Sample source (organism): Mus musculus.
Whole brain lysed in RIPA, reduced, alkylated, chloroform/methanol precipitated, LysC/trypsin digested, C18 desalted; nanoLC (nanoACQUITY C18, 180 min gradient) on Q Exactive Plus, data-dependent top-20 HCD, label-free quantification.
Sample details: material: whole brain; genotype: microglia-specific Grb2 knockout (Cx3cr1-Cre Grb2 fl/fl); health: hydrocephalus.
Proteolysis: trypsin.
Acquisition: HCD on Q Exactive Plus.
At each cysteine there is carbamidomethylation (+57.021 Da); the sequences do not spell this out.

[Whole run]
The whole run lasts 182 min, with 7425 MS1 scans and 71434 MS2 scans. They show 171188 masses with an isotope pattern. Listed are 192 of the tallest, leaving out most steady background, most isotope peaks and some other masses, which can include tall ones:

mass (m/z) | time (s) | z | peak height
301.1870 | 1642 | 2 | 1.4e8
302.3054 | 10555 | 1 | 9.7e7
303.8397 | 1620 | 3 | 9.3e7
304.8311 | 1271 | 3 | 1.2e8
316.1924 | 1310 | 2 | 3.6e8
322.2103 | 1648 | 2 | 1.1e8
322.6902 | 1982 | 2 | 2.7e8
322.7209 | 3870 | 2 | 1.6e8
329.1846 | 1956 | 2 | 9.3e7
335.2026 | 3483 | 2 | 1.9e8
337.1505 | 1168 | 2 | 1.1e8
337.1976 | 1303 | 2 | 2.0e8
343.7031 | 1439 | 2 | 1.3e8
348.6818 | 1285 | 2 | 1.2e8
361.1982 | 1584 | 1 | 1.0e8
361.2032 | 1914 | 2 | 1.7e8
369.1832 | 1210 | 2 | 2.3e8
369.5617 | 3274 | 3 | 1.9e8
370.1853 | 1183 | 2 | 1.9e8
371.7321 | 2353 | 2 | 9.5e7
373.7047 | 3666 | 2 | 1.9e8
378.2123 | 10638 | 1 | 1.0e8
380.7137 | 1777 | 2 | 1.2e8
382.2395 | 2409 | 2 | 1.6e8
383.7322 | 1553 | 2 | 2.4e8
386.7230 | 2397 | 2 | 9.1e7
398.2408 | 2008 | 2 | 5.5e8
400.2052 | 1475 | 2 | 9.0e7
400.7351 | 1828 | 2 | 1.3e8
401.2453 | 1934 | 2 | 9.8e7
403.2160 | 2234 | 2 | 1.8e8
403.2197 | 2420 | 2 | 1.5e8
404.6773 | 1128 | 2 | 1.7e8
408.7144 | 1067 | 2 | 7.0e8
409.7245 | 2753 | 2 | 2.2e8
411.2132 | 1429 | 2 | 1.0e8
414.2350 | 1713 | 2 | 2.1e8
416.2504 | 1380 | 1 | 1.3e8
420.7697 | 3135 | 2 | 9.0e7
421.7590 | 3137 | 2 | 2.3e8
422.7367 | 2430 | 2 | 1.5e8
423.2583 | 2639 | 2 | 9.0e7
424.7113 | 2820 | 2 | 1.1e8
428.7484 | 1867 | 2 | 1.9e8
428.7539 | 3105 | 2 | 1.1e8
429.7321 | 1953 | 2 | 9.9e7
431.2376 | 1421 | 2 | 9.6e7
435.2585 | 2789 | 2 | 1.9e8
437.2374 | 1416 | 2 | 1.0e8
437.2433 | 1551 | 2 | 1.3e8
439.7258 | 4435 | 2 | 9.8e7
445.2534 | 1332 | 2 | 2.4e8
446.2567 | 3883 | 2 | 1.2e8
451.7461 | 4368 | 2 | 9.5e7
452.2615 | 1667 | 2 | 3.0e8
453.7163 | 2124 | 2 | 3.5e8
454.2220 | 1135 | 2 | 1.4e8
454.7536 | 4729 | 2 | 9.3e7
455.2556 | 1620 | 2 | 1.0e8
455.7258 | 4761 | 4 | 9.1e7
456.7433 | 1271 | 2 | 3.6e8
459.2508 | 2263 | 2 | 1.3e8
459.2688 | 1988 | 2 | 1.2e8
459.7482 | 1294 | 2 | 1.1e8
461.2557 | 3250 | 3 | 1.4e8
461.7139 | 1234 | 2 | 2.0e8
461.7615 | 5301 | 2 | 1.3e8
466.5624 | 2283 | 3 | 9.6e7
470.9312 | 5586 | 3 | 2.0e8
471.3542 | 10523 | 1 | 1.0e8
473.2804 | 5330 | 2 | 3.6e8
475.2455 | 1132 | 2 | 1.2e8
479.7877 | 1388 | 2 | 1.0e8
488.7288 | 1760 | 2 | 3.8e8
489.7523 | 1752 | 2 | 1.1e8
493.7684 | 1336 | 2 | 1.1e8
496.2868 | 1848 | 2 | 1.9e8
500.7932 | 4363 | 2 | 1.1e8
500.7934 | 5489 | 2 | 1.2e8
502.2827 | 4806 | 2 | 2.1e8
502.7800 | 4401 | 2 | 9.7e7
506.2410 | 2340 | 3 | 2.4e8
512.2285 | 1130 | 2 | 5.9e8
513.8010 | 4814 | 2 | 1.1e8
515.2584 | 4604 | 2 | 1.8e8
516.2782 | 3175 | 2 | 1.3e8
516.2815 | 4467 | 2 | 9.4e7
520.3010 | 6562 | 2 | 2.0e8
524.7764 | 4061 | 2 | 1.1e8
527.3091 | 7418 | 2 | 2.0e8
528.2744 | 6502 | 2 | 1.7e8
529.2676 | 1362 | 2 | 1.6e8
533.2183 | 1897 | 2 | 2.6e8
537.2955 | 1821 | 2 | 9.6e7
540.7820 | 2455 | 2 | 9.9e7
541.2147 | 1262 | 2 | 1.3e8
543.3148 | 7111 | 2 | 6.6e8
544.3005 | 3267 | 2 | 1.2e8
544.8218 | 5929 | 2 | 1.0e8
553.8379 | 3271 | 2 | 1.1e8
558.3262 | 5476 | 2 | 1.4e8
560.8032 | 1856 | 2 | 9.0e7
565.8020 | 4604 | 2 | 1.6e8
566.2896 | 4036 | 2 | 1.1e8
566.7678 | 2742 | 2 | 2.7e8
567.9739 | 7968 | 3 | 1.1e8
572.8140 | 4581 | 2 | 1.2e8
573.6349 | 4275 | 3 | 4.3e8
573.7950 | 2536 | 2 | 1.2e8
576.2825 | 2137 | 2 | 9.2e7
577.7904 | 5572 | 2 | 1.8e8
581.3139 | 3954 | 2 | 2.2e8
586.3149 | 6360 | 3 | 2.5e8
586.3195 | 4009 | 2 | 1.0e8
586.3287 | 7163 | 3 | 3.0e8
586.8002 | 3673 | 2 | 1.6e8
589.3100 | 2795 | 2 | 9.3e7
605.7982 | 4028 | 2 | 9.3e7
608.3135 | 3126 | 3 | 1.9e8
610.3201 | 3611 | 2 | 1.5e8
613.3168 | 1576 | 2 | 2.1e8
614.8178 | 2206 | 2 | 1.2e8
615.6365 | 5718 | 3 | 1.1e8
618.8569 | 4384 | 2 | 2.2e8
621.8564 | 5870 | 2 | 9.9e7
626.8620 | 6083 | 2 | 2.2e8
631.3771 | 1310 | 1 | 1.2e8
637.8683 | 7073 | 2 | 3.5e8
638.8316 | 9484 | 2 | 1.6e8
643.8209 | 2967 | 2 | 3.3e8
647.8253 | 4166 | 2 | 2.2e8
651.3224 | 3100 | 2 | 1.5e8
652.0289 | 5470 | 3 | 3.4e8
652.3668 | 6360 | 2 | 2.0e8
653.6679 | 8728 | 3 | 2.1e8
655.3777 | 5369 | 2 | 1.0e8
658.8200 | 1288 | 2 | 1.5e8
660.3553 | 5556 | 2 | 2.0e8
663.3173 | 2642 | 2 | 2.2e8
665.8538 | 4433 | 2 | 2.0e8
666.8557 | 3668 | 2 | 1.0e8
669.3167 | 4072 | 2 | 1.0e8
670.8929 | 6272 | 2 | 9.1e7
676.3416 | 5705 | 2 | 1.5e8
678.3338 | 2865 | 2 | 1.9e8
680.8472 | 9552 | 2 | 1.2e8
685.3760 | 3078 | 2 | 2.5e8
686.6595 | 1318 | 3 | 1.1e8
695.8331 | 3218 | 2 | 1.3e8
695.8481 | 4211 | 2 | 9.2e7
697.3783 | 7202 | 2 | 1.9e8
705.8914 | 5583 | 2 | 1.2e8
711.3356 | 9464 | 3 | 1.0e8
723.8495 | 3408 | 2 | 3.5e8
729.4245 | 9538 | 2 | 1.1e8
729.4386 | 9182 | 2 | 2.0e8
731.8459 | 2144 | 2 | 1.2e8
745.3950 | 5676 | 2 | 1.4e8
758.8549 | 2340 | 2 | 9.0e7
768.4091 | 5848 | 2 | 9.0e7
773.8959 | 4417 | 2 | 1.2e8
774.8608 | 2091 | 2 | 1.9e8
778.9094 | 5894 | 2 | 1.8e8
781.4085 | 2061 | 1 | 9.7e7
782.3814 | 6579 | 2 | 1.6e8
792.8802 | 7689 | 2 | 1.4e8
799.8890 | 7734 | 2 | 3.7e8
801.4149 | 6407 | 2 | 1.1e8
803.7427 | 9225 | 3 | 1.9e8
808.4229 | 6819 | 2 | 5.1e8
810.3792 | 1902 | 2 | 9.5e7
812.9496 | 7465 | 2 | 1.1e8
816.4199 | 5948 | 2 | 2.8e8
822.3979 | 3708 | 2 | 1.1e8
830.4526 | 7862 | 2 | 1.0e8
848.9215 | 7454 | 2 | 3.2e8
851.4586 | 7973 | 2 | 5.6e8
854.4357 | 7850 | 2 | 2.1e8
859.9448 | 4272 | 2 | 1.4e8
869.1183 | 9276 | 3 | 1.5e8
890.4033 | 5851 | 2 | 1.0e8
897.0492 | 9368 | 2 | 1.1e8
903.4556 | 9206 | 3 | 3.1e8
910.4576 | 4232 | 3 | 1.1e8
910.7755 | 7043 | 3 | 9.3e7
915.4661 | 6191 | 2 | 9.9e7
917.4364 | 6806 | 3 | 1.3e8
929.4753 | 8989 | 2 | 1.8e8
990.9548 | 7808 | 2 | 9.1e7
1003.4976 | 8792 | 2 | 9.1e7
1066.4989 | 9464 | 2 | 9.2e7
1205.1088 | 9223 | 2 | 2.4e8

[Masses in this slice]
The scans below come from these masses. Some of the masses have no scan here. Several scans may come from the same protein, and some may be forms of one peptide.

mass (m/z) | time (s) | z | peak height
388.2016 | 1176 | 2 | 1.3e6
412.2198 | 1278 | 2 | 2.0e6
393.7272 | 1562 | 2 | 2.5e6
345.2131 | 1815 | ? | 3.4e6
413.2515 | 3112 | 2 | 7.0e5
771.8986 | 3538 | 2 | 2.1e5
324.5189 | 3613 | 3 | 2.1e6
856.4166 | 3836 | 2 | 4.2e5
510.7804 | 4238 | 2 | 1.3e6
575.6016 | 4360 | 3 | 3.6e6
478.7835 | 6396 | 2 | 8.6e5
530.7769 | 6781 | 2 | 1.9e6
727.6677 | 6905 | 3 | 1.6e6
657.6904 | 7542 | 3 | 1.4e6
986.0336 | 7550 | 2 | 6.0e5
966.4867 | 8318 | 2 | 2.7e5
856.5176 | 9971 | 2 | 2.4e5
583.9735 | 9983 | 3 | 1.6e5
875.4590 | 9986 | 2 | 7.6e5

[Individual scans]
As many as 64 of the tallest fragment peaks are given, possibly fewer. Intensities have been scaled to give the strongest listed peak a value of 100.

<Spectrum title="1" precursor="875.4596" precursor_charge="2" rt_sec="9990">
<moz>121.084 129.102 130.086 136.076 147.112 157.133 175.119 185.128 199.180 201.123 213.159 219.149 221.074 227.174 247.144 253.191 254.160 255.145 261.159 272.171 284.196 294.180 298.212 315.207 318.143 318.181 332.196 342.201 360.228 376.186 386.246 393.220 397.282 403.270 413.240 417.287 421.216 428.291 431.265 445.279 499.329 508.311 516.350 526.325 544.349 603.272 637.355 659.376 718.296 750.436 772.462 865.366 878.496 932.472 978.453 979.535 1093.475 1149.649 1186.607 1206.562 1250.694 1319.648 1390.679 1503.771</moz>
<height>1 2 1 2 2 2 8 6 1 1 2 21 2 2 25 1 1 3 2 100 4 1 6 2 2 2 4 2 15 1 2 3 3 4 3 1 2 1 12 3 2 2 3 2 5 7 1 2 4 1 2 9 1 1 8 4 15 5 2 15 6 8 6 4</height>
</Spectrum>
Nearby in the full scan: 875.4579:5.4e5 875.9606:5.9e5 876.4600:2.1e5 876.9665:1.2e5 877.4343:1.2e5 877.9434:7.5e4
Labelled peaks: 175.12: y1 +R; 272.17: y2 +P; 603.27: y5 +SED; 718.30: y6 +D; 865.37: y7 +F; 978.45: y8 +L; 1093.48: y9 +D; 1206.56: y10 +L; 1319.65: y11 +L; 1390.68: y12 +A; 1503.77: y13 +L; 247.14: b2 +FV; 360.23: b3 +L; 431.27: b4 +A; 544.35: b5 +L; 772.46: b7 +LD; 254.16: y2-18; 255.15: y2-17; 219.15: a2; 403.27: a4; 516.35: a5; 157.13: LA-28 internal; 185.13: LA internal; 199.18: LL-28 internal; 213.16: VL internal; 227.17: LL internal; 261.16: LF internal; 284.20: VLA internal; 298.21: LAL internal; 342.20: LLD internal; 376.19: DLF internal; 397.28: VLAL internal; 413.24: ALLD internal
Candidate peptides: {"FVLALLDLFDSEDPR": "99%"}
From: Serine/threonine-protein phosphatase 2A 56 kDa regulatory subunit (Ppp2r5d, Q7TNL5)

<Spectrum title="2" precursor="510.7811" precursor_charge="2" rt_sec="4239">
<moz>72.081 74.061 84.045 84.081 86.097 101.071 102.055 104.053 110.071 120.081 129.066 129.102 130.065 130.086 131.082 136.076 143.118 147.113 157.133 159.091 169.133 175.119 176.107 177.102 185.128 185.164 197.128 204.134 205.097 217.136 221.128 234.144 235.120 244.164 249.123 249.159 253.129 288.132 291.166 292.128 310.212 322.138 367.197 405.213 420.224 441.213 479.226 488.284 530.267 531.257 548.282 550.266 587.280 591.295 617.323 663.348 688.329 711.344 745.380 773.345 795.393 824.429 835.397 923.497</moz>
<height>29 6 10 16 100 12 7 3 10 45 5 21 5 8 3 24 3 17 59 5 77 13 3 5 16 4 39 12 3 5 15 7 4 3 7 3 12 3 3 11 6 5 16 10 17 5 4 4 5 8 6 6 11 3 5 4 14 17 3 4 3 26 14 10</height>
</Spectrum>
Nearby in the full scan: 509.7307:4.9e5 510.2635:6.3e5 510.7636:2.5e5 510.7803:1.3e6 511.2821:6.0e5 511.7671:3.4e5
Labelled peaks: 147.11: y1 +K; 234.14: y2 +S; 420.22: y3 +W; 548.28: y4 +Q; 711.34: y5 +Y; 824.43: y6 +I; 923.50: y7 +V; 197.13: b2 +PV; 310.21: b3 +I; 129.10: y1-18; 130.09: y1-17; 530.27: y4-18; 531.26: y4-17; 169.13: a2; 292.13: YQ internal; 405.21: IYQ internal; 591.30: IYQW internal; 72.08: immonium V; 84.05: immonium Q-17; 84.08: immonium K-17; 86.10: immonium L/I; 101.07: immonium Q; 136.08: immonium Y; 159.09: immonium W
Candidate peptides: {"PVIYQWSK": "99%"}
From: Leucine-rich glioma-inactivated protein 1 (Lgi1, Q9JIA1)

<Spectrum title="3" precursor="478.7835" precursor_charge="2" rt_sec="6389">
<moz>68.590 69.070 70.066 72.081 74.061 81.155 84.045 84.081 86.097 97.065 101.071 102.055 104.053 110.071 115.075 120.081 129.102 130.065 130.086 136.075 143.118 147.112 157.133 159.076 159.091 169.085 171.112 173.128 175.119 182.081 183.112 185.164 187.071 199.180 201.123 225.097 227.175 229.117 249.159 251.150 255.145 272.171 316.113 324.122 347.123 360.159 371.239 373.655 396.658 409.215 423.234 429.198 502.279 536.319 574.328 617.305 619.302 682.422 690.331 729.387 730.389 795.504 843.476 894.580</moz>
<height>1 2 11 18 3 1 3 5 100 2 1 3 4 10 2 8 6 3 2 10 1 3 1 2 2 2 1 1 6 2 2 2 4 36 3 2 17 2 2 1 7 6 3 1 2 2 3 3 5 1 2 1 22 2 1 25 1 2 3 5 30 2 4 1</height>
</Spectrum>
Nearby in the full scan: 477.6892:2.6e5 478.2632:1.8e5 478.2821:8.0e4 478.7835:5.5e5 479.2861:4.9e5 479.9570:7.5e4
Labelled peaks: 175.12: y1 +R; 272.17: y2 +P; 371.24: y3 +V; 502.28: y4 +M; 617.31: y5 +D; 730.39: y6 +I; 843.48: y7 +L; 227.18: b2 +LL; 255.15: y2-17; 199.18: a2; 201.12: ID-28 internal; 229.12: ID internal; 360.16: IDM internal; 70.07: immonium P; 72.08: immonium V; 86.10: immonium L/I; 104.05: immonium M
Candidate peptides: {"LLIDMVPR": "99%"}
From: Transmembrane protein 163 (Tmem163, Q8C996)

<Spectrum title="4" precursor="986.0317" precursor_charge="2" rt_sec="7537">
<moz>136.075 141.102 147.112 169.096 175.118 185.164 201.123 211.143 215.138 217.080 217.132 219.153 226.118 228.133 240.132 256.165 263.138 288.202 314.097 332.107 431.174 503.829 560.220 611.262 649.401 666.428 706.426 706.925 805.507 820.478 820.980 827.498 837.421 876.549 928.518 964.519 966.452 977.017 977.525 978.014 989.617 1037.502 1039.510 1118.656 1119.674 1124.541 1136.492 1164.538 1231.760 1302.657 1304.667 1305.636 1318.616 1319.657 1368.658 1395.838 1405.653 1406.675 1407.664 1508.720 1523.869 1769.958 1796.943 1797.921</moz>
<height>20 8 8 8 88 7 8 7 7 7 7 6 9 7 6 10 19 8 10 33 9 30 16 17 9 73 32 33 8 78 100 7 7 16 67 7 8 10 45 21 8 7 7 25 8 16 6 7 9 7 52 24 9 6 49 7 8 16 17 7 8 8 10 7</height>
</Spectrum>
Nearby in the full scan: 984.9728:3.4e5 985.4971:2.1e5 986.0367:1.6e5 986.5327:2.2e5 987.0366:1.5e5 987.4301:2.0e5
Labelled peaks: 175.12: y1 +R; 288.20: y2 +L; 666.43: y6; 503.83: y9(2+) +IAR; 706.43: y12(2+) +YLE; 820.48: y14(2+) +VE; 928.52: y16(2+) +TD; 217.08: b2 +DT; 332.11: b3 +D; 431.17: b4 +V; 560.22: b5 +E; 1305.64: b11; 1796.94: b16; 649.40: y6-17; 805.51: y7-17; 876.55: y8-17; 989.62: y9-17; 1118.66: y10-17; 1231.76: y11-17; 1523.87: y13-17; 314.10: b3-18; 977.02: precursor-18(2+); 977.53: precursor-17(2+); 211.14: PL internal; 136.08: immonium Y; 706.93: y12(2+) iso1; 820.98: y14(2+) iso1
Candidate peptides: {"DTDVEYLEIARPPLALR": "99%"}
From: Leucine-rich glioma-inactivated protein 1 (Lgi1, Q9JIA1)

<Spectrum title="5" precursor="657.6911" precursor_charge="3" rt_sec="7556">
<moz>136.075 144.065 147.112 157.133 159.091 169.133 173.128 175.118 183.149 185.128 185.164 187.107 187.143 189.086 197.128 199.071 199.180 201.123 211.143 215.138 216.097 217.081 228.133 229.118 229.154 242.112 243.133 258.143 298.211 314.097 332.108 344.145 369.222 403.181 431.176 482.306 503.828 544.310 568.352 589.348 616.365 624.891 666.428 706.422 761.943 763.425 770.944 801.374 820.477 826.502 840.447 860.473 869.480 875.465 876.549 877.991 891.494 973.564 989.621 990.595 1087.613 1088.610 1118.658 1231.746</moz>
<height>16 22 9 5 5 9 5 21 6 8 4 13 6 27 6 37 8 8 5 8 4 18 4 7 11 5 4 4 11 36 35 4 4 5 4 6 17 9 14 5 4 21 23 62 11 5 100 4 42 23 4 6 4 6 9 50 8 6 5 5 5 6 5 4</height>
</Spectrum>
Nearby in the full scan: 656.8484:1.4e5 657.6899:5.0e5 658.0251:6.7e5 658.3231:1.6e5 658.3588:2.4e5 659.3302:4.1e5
The same neutral mass as scan 4, at another charge and at about the same time. Recurring here: that scan's b2, b3, b4, y1, y6, y9(2+), y12(2+) and y14(2+).
Labelled peaks: 175.12: y1 +R; 666.43: y6; 503.83: y9(2+) +IAR; 568.35: y10(2+) +E; 624.89: y11(2+) +L; 706.42: y12(2+) +Y; 770.94: y13(2+) +E; 820.48: y14(2+) +V; 877.99: y15(2+) +D; 217.08: b2 +DT; 332.11: b3 +D; 431.18: b4 +V; 989.62: y9-17; 1118.66: y10-17; 1231.75: y11-17; 761.94: y13-18(2+); 869.48: y15-17(2+); 199.07: b2-18; 314.10: b3-18; 189.09: a2; 403.18: a4; 157.13: IA-28 internal; 183.15: PL-28 internal; 185.13: IA internal; 201.12: VE-28 internal; 211.14: PL internal; 215.14: LE-28 internal; 229.12: VE internal; 243.13: LE internal; 298.21: LAL internal; 344.15: DVE internal; 136.08: immonium Y
Candidate peptides: {"DTDVEYLEIARPPLALR": "99%"}
From: Leucine-rich glioma-inactivated protein 1 (Lgi1, Q9JIA1)

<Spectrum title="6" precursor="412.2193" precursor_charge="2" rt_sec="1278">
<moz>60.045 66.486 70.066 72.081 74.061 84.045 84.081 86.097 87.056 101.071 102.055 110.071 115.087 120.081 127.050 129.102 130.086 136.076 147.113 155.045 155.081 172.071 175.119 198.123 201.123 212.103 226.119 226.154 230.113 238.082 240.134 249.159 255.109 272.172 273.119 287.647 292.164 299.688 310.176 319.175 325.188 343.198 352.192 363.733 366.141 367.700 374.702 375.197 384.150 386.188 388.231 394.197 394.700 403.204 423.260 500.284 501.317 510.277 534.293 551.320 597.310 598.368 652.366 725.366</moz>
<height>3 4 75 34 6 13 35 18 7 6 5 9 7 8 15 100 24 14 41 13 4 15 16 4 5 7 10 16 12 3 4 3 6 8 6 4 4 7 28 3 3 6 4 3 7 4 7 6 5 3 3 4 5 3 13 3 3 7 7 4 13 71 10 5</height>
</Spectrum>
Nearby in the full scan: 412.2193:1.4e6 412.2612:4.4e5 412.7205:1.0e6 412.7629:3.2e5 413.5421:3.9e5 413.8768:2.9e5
Labelled peaks: 147.11: y1 +K; 310.18: y2 +Y; 423.26: y3 +I; 551.32: y4 +Q; 652.37: y5 +T; 172.07: b2 +GN; 273.12: b3 +T; 129.10: y1-18; 130.09: y1-17; 292.16: y2-18; 534.29: y4-17; 374.70: y6-18(2+); 375.20: y6-17(2+); 155.05: b2-17; 255.11: b3-18; 384.15: b4-17; 325.19: TQI-18 internal; 343.20: TQI internal; 74.06: immonium T; 84.05: immonium Q-17; 84.08: immonium K-17; 86.10: immonium L/I; 87.06: immonium N; 101.07: immonium Q; 136.08: immonium Y
Candidate peptides: {"GNTQIYK": "99%"}
From: Leucine-rich glioma-inactivated protein 1 (Lgi1, Q9JIA1)

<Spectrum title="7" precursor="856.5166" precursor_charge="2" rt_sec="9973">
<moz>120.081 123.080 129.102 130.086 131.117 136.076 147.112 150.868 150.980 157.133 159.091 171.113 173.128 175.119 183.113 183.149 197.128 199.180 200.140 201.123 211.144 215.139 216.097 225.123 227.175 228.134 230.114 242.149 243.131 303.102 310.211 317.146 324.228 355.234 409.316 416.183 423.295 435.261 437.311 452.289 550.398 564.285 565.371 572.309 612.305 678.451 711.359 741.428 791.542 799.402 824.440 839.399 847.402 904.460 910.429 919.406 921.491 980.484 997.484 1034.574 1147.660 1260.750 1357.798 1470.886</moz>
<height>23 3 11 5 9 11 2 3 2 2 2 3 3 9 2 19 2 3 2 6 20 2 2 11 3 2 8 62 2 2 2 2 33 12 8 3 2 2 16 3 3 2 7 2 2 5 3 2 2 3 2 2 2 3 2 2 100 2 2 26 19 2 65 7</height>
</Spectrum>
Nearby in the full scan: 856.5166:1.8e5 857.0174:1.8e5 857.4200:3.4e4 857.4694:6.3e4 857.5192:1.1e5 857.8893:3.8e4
Labelled peaks: 175.12: y1 +R; 711.36: y6; 824.44: y7 +L; 921.49: y8 +P; 1034.57: y9 +L; 1147.66: y10 +L; 1260.75: y11 +I; 1357.80: y12 +P; 1470.89: y13 +L; 242.15: b2 +LQ; 355.23: b3 +L; 452.29: b4 +P; 565.37: b5 +I; 678.45: b6 +L; 791.54: b7 +L; 904.46: y8-17; 225.12: b2-17; 435.26: b4-17; 171.11: LG internal; 183.15: LP-28 internal; 199.18: IL-28 internal; 211.14: LP internal; 227.18: IL internal; 228.13: LGG internal; 324.23: LPI internal; 437.31: LPIL internal; 120.08: immonium F
Candidate peptides: {"LQLPILLPLGGQFFR": "99%"}
From: Protein dispatched homolog 2 (Disp2, Q8CIP5)

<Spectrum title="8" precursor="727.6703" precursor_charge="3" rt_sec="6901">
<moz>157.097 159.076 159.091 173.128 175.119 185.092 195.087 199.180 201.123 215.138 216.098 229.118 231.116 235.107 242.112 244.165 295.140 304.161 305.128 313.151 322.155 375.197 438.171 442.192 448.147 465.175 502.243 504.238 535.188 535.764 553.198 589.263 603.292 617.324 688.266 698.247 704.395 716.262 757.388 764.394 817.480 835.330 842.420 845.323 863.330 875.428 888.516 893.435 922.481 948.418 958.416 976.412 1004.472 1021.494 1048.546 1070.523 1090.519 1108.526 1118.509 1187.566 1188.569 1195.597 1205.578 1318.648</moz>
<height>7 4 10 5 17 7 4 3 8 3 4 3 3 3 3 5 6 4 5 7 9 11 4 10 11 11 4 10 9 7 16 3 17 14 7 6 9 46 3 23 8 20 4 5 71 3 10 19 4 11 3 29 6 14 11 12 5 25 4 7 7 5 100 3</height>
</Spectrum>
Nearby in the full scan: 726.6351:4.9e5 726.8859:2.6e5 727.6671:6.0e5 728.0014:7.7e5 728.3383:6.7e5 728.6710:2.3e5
Labelled peaks: 175.12: y1 +R; 304.16: y2 +E; 375.20: y3 +A; 504.24: y4 +E; 617.32: y5 +L; 764.39: y6 +F; 893.44: y7 +E; 1021.49: y8 +Q; 1108.53: y9 +S; 1205.58: y10 +P; 603.29: y10(2+); 195.09: b2 +HG; 438.17: b5 +AGD; 553.20: b6 +D; 716.26: b7 +Y; 863.33: b8 +F; 976.41: b9 +I; 875.43: y7-18; 1004.47: y8-17; 502.24: y8-18(2+); 1090.52: y9-18; 1187.57: y10-18; 535.19: b6-18; 698.25: b7-18; 845.32: b8-18; 688.27: a7; 835.33: a8; 948.42: a9; 157.10: PS-28 internal; 185.09: PS internal; 216.10: SQ internal; 295.14: PSQ-18 internal; 313.15: PSQ internal; 442.19: PSQE internal; 589.26: PSQEF internal; 1188.57: y10-18 iso1
Candidate peptides: {"HGAGDDYFIPSQEFLEAER": "99%"}
From: SPARC-like protein 1 (Sparcl1, P70663)

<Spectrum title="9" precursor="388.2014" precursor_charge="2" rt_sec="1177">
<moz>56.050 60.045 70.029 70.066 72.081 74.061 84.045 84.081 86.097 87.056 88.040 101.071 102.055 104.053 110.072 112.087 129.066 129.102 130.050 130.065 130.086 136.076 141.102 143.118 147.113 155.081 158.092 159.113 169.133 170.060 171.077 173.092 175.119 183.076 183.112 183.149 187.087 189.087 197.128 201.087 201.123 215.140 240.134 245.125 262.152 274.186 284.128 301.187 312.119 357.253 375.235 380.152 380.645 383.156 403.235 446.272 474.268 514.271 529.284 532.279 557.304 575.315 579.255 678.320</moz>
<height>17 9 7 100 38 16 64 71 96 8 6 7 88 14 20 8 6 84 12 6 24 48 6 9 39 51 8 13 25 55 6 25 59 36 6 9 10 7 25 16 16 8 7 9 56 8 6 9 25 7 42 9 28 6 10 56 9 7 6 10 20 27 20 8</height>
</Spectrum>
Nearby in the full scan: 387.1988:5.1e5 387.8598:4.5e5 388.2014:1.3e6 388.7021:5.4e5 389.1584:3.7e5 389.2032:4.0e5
Labelled peaks: 175.12: y1 +R; 262.15: y2 +S; 375.24: y3 +L; 446.27: y4 +A; 575.32: y5 +E; 201.09: b2 +EA; 158.09: y1-17; 245.13: y2-17; 557.30: y5-18; 183.08: b2-18; 312.12: b3-18; 383.16: b4-18; 102.06: a1; 173.09: a2; 60.05: immonium S; 84.05: immonium E-18; 86.10: immonium L/I; 112.09: immonium R-17
Candidate peptides: {"EAEALSR": "99%"}
From: Partner of Y14 and mago (Pym1, Q8CHP5)

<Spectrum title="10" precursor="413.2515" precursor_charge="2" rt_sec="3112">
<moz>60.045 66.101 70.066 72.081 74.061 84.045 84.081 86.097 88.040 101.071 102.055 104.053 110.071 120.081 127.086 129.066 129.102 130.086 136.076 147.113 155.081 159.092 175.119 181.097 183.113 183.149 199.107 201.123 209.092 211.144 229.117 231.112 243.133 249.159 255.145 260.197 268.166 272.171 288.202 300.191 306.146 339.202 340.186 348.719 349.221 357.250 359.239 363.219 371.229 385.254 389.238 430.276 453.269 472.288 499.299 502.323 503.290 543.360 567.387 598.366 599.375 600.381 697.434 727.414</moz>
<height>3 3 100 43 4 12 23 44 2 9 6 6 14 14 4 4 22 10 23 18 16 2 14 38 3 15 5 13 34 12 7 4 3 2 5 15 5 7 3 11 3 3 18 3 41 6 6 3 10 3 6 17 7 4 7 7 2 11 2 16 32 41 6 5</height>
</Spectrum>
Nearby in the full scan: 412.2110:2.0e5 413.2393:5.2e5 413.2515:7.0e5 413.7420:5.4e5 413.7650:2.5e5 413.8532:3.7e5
Labelled peaks: 175.12: y1 +R; 359.24: y3 +LA; 430.28: y4 +A; 543.36: y5 +L; 600.38: y6 +G; 697.43: y7 +P; 349.22: y7(2+); 129.07: b2 +GA; 101.07: a2; 268.17: PGL internal; 339.20: APGL internal; 70.07: immonium P; 86.10: immonium L/I
Candidate peptides: {"GAPGLALAR": "99%"}
From: MAP/microtubule affinity-regulating kinase 4 (Mark4, Q8CIP4)

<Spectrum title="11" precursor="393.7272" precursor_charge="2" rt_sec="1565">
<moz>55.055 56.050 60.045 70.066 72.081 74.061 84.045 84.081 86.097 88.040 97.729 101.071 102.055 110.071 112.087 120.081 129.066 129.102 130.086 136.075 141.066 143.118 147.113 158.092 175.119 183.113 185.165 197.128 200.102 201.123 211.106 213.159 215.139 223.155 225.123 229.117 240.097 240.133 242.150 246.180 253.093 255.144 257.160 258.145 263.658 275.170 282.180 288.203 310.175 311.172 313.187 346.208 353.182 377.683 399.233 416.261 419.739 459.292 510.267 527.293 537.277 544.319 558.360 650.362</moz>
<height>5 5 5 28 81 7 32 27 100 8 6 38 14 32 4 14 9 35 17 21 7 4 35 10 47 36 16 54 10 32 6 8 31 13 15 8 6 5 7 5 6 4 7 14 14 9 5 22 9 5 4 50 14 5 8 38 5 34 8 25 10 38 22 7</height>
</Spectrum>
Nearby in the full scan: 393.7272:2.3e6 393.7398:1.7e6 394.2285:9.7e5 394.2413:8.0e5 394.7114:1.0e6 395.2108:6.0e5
Labelled peaks: 175.12: y1 +R; 288.20: y2 +L; 258.15: b3 +VAS; 158.09: y1-17; 240.13: b3-18; 143.12: a2; 60.05: immonium S; 70.07: immonium P; 72.08: immonium V; 86.10: immonium L/I; 112.09: immonium R-17
Candidate peptides: {"VASPSGLR": "45%"}
From: ATP-sensitive inward rectifier potassium channel 10 (Kcnj10, Q9JM63), if the peptide is right

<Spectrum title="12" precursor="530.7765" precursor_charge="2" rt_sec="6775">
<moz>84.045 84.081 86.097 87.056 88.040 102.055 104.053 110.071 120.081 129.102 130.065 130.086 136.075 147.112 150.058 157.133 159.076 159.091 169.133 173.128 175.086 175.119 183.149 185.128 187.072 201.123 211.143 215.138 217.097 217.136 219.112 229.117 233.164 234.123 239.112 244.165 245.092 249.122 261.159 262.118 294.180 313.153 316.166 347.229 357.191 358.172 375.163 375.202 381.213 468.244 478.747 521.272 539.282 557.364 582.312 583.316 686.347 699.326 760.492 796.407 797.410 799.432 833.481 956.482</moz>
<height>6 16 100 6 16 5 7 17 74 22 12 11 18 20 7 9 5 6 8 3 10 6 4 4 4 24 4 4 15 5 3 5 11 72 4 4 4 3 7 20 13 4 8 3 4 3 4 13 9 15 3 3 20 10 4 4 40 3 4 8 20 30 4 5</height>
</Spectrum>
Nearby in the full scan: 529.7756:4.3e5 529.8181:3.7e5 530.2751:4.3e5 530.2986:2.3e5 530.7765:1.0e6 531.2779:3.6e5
Labelled peaks: 147.11: y1 +K; 294.18: y2 +F; 381.21: y3 +S; 468.24: y4 +S; 539.28: y5 +A; 686.35: y6 +F; 799.43: y7 +L; 262.12: b2 +NF; 375.20: b3 +L; 129.10: y1-18; 130.09: y1-17; 521.27: y5-18; 245.09: b2-17; 357.19: b3-18; 358.17: b3-17; 87.06: a1; 234.12: a2; 159.08: AS internal; 219.11: FA internal; 233.16: FL-28 internal; 261.16: FL internal; 84.08: immonium K-17; 86.10: immonium L/I; 120.08: immonium F
Candidate peptides: {"NFLFASSFK": "99%"}
From: Leucine-rich glioma-inactivated protein 1 (Lgi1, Q9JIA1)

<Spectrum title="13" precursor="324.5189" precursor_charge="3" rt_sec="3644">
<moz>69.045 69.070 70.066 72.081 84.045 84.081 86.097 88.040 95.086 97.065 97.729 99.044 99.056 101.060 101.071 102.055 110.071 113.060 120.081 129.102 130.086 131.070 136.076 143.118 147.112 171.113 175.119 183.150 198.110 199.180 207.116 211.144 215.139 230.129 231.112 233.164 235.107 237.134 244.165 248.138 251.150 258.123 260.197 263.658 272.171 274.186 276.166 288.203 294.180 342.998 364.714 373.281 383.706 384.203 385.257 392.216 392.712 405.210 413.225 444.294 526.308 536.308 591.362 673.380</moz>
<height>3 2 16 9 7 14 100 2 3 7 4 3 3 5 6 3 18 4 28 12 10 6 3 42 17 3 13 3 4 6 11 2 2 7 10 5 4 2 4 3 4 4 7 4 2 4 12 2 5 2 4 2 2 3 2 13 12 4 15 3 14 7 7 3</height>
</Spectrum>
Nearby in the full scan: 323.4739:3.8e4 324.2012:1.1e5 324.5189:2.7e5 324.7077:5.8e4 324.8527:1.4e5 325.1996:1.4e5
Labelled peaks: 175.12: y1 +R; 276.17: y2 +T; 413.23: y3 +H; 207.12: y3(2+); 526.31: y4 +L; 263.66: y4(2+); 673.38: y5 +F; 171.11: b2 +GL; 198.11: y3-18(2+); 392.22: y6-18(2+); 392.71: y6-17(2+); 143.12: a2; 251.15: LH internal; 84.05: immonium Q-17; 86.10: immonium L/I; 101.07: immonium Q; 110.07: immonium H; 120.08: immonium F
Candidate peptides: {"GLQFLHTR": "99%"}
From: Serine/threonine-protein kinase WNK1 (Wnk1, P83741) (or a close relative)

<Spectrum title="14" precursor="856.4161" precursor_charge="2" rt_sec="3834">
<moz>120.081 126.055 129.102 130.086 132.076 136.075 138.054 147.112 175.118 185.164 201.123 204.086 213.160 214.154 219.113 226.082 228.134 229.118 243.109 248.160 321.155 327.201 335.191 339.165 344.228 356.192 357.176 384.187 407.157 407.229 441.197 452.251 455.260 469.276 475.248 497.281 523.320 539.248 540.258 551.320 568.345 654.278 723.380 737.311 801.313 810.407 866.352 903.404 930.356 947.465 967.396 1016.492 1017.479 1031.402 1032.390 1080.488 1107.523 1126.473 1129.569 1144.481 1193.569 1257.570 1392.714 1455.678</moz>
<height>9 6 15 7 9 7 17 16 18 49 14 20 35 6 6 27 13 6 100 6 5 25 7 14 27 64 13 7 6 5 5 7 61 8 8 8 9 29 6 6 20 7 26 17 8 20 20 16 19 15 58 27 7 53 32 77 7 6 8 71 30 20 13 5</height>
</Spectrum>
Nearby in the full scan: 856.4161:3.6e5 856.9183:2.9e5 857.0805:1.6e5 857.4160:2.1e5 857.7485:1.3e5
Labelled peaks: 147.11: y1 +K; 248.16: y2 +T; 335.19: y3 +S; 539.25: y5 +GM[Oxidation]; 654.28: y6 +D; 801.31: y7 +M[Oxidation]; 930.36: y8 +E; 1031.40: y9 +T; 1144.48: y10 +L; 1257.57: y11 +I; 213.16: b2 +VI; 327.20: b3 +N; 455.26: b4 +Q; 568.35: b5 +I; 129.10: y1-18; 130.09: y1-17; 475.25: y5-64; 737.31: y7-64; 866.35: y8-64; 967.40: y9-64; 1080.49: y10-64; 1126.47: y10-18; 1193.57: y11-64; 551.32: b5-17; 185.16: a2; 356.19: INQ internal; 469.28: INQI internal
Candidate peptides: {"VINQILTEM[Oxidation]DGM[Oxidation]STK": "99%"}
From: Transitional endoplasmic reticulum ATPase (Vcp, Q01853)

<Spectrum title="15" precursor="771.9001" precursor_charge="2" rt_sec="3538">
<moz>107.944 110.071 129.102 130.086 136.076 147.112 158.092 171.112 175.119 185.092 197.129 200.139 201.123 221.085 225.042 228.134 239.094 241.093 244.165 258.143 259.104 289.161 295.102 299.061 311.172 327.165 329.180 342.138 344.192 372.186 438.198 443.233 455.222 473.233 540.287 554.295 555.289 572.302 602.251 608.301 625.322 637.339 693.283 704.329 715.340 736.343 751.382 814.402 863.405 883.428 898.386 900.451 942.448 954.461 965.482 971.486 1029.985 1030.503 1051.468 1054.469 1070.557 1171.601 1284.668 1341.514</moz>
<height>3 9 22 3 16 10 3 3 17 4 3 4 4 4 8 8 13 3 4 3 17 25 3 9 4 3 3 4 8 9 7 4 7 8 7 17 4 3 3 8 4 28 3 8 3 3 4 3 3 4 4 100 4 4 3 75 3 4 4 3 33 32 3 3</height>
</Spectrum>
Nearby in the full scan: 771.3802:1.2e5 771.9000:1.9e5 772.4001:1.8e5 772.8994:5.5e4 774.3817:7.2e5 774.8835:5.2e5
Labelled peaks: 175.12: y1 +R; 289.16: y2 +N; 704.33: y6; 900.45: y8 +PV; 971.49: y9 +A; 1070.56: y10 +V; 1171.60: y11 +T; 259.10: b3 +GSN; 372.19: b4 +L; 473.23: b5 +T; 572.30: b6 +V; 158.09: y1-17; 883.43: y8-17; 954.46: y9-17; 241.09: b3-18; 455.22: b5-18; 554.30: b6-18; 625.32: b7-18; 344.19: a4; 171.11: VA internal; 197.13: PV internal; 200.14: NL-28 internal; 201.12: TV internal; 228.13: NL internal; 311.17: NLT-18 internal; 329.18: NLT internal
Candidate peptides: {"GSNLTVAPVVNSDNR": "99%"}
From: Rho GTPase-activating protein 21 (Arhgap21, Q6DFV3)

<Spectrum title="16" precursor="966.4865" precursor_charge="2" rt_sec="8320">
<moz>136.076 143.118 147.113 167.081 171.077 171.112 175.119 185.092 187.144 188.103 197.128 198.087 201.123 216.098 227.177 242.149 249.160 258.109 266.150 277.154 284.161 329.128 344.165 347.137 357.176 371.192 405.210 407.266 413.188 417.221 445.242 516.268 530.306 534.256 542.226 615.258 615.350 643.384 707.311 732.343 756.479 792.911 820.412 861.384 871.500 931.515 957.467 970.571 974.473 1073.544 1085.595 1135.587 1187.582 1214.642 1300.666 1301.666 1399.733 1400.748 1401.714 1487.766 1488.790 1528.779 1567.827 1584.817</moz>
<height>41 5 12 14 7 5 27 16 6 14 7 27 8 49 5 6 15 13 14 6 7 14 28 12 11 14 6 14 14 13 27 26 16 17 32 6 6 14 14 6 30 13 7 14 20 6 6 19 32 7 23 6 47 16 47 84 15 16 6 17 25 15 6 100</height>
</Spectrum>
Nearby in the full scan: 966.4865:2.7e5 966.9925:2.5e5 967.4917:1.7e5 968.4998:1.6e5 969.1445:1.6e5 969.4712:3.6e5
Labelled peaks: 175.12: y1 +R; 417.22: y3 +NQ; 530.31: y4 +L; 643.38: y5 +L; 756.48: y6 +L; 871.50: y7 +D; 970.57: y8 +V; 1085.60: y9 +D; 1214.64: y10 +E; 1301.67: y11 +S; 1400.75: y12 +V; 1487.77: y13 +S; 1584.82: y14 +P; 792.91: y14(2+); 216.10: b2 +NT; 347.14: b3 +M; 198.09: b2-18; 329.13: b3-18; 188.10: a2; 957.47: precursor-17(2+); 167.08: PS-18 internal; 185.09: PS internal; 227.18: LL internal; 266.15: PSV-18 internal; 284.16: PSV internal; 371.19: PSVS internal; 615.26: PSVSED internal
Candidate peptides: {"NTMPSVSEDVDLLLNQR isolated at M+1": "99%"}
From: Myocyte-specific enhancer factor 2C (Mef2c, Q8CFN5)

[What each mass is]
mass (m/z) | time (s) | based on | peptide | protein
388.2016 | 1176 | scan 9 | EAEALSR | Pym1
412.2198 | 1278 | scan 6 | GNTQIYK | Lgi1
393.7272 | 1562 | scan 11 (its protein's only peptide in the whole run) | VASPSGLR (only a guess) | Kcnj10, if the peptide is right (rests on one peptide)
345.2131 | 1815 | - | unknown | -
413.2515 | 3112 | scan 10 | GAPGLALAR | Mark4
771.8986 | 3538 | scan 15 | GSNLTVAPVVNSDNR | Arhgap21
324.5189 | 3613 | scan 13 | GLQFLHTR | Wnk1 (or a close relative)
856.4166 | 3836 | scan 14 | VINQILTEM[Oxidation]DGM[Oxidation]STK | Vcp
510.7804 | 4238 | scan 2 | PVIYQWSK | Lgi1
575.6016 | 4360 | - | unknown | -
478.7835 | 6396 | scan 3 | LLIDMVPR | Tmem163
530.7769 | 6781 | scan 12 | NFLFASSFK | Lgi1
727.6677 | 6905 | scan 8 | HGAGDDYFIPSQEFLEAER | Sparcl1
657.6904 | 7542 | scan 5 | DTDVEYLEIARPPLALR | Lgi1
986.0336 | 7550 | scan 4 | DTDVEYLEIARPPLALR | Lgi1
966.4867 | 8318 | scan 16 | NTMPSVSEDVDLLLNQR isolated at M+1 | Mef2c
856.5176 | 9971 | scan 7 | LQLPILLPLGGQFFR | Disp2
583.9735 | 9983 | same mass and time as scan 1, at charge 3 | FVLALLDLFDSEDPR | Ppp2r5d
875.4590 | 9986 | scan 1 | FVLALLDLFDSEDPR | Ppp2r5d

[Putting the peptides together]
- Scans 2, 4, 5, 6 and 12: 4 peptides of Leucine-rich glioma-inactivated protein 1 (Lgi1, Q9JIA1). These scans cover residues 379-395, 408-415 and 534-549 of its 557 residues.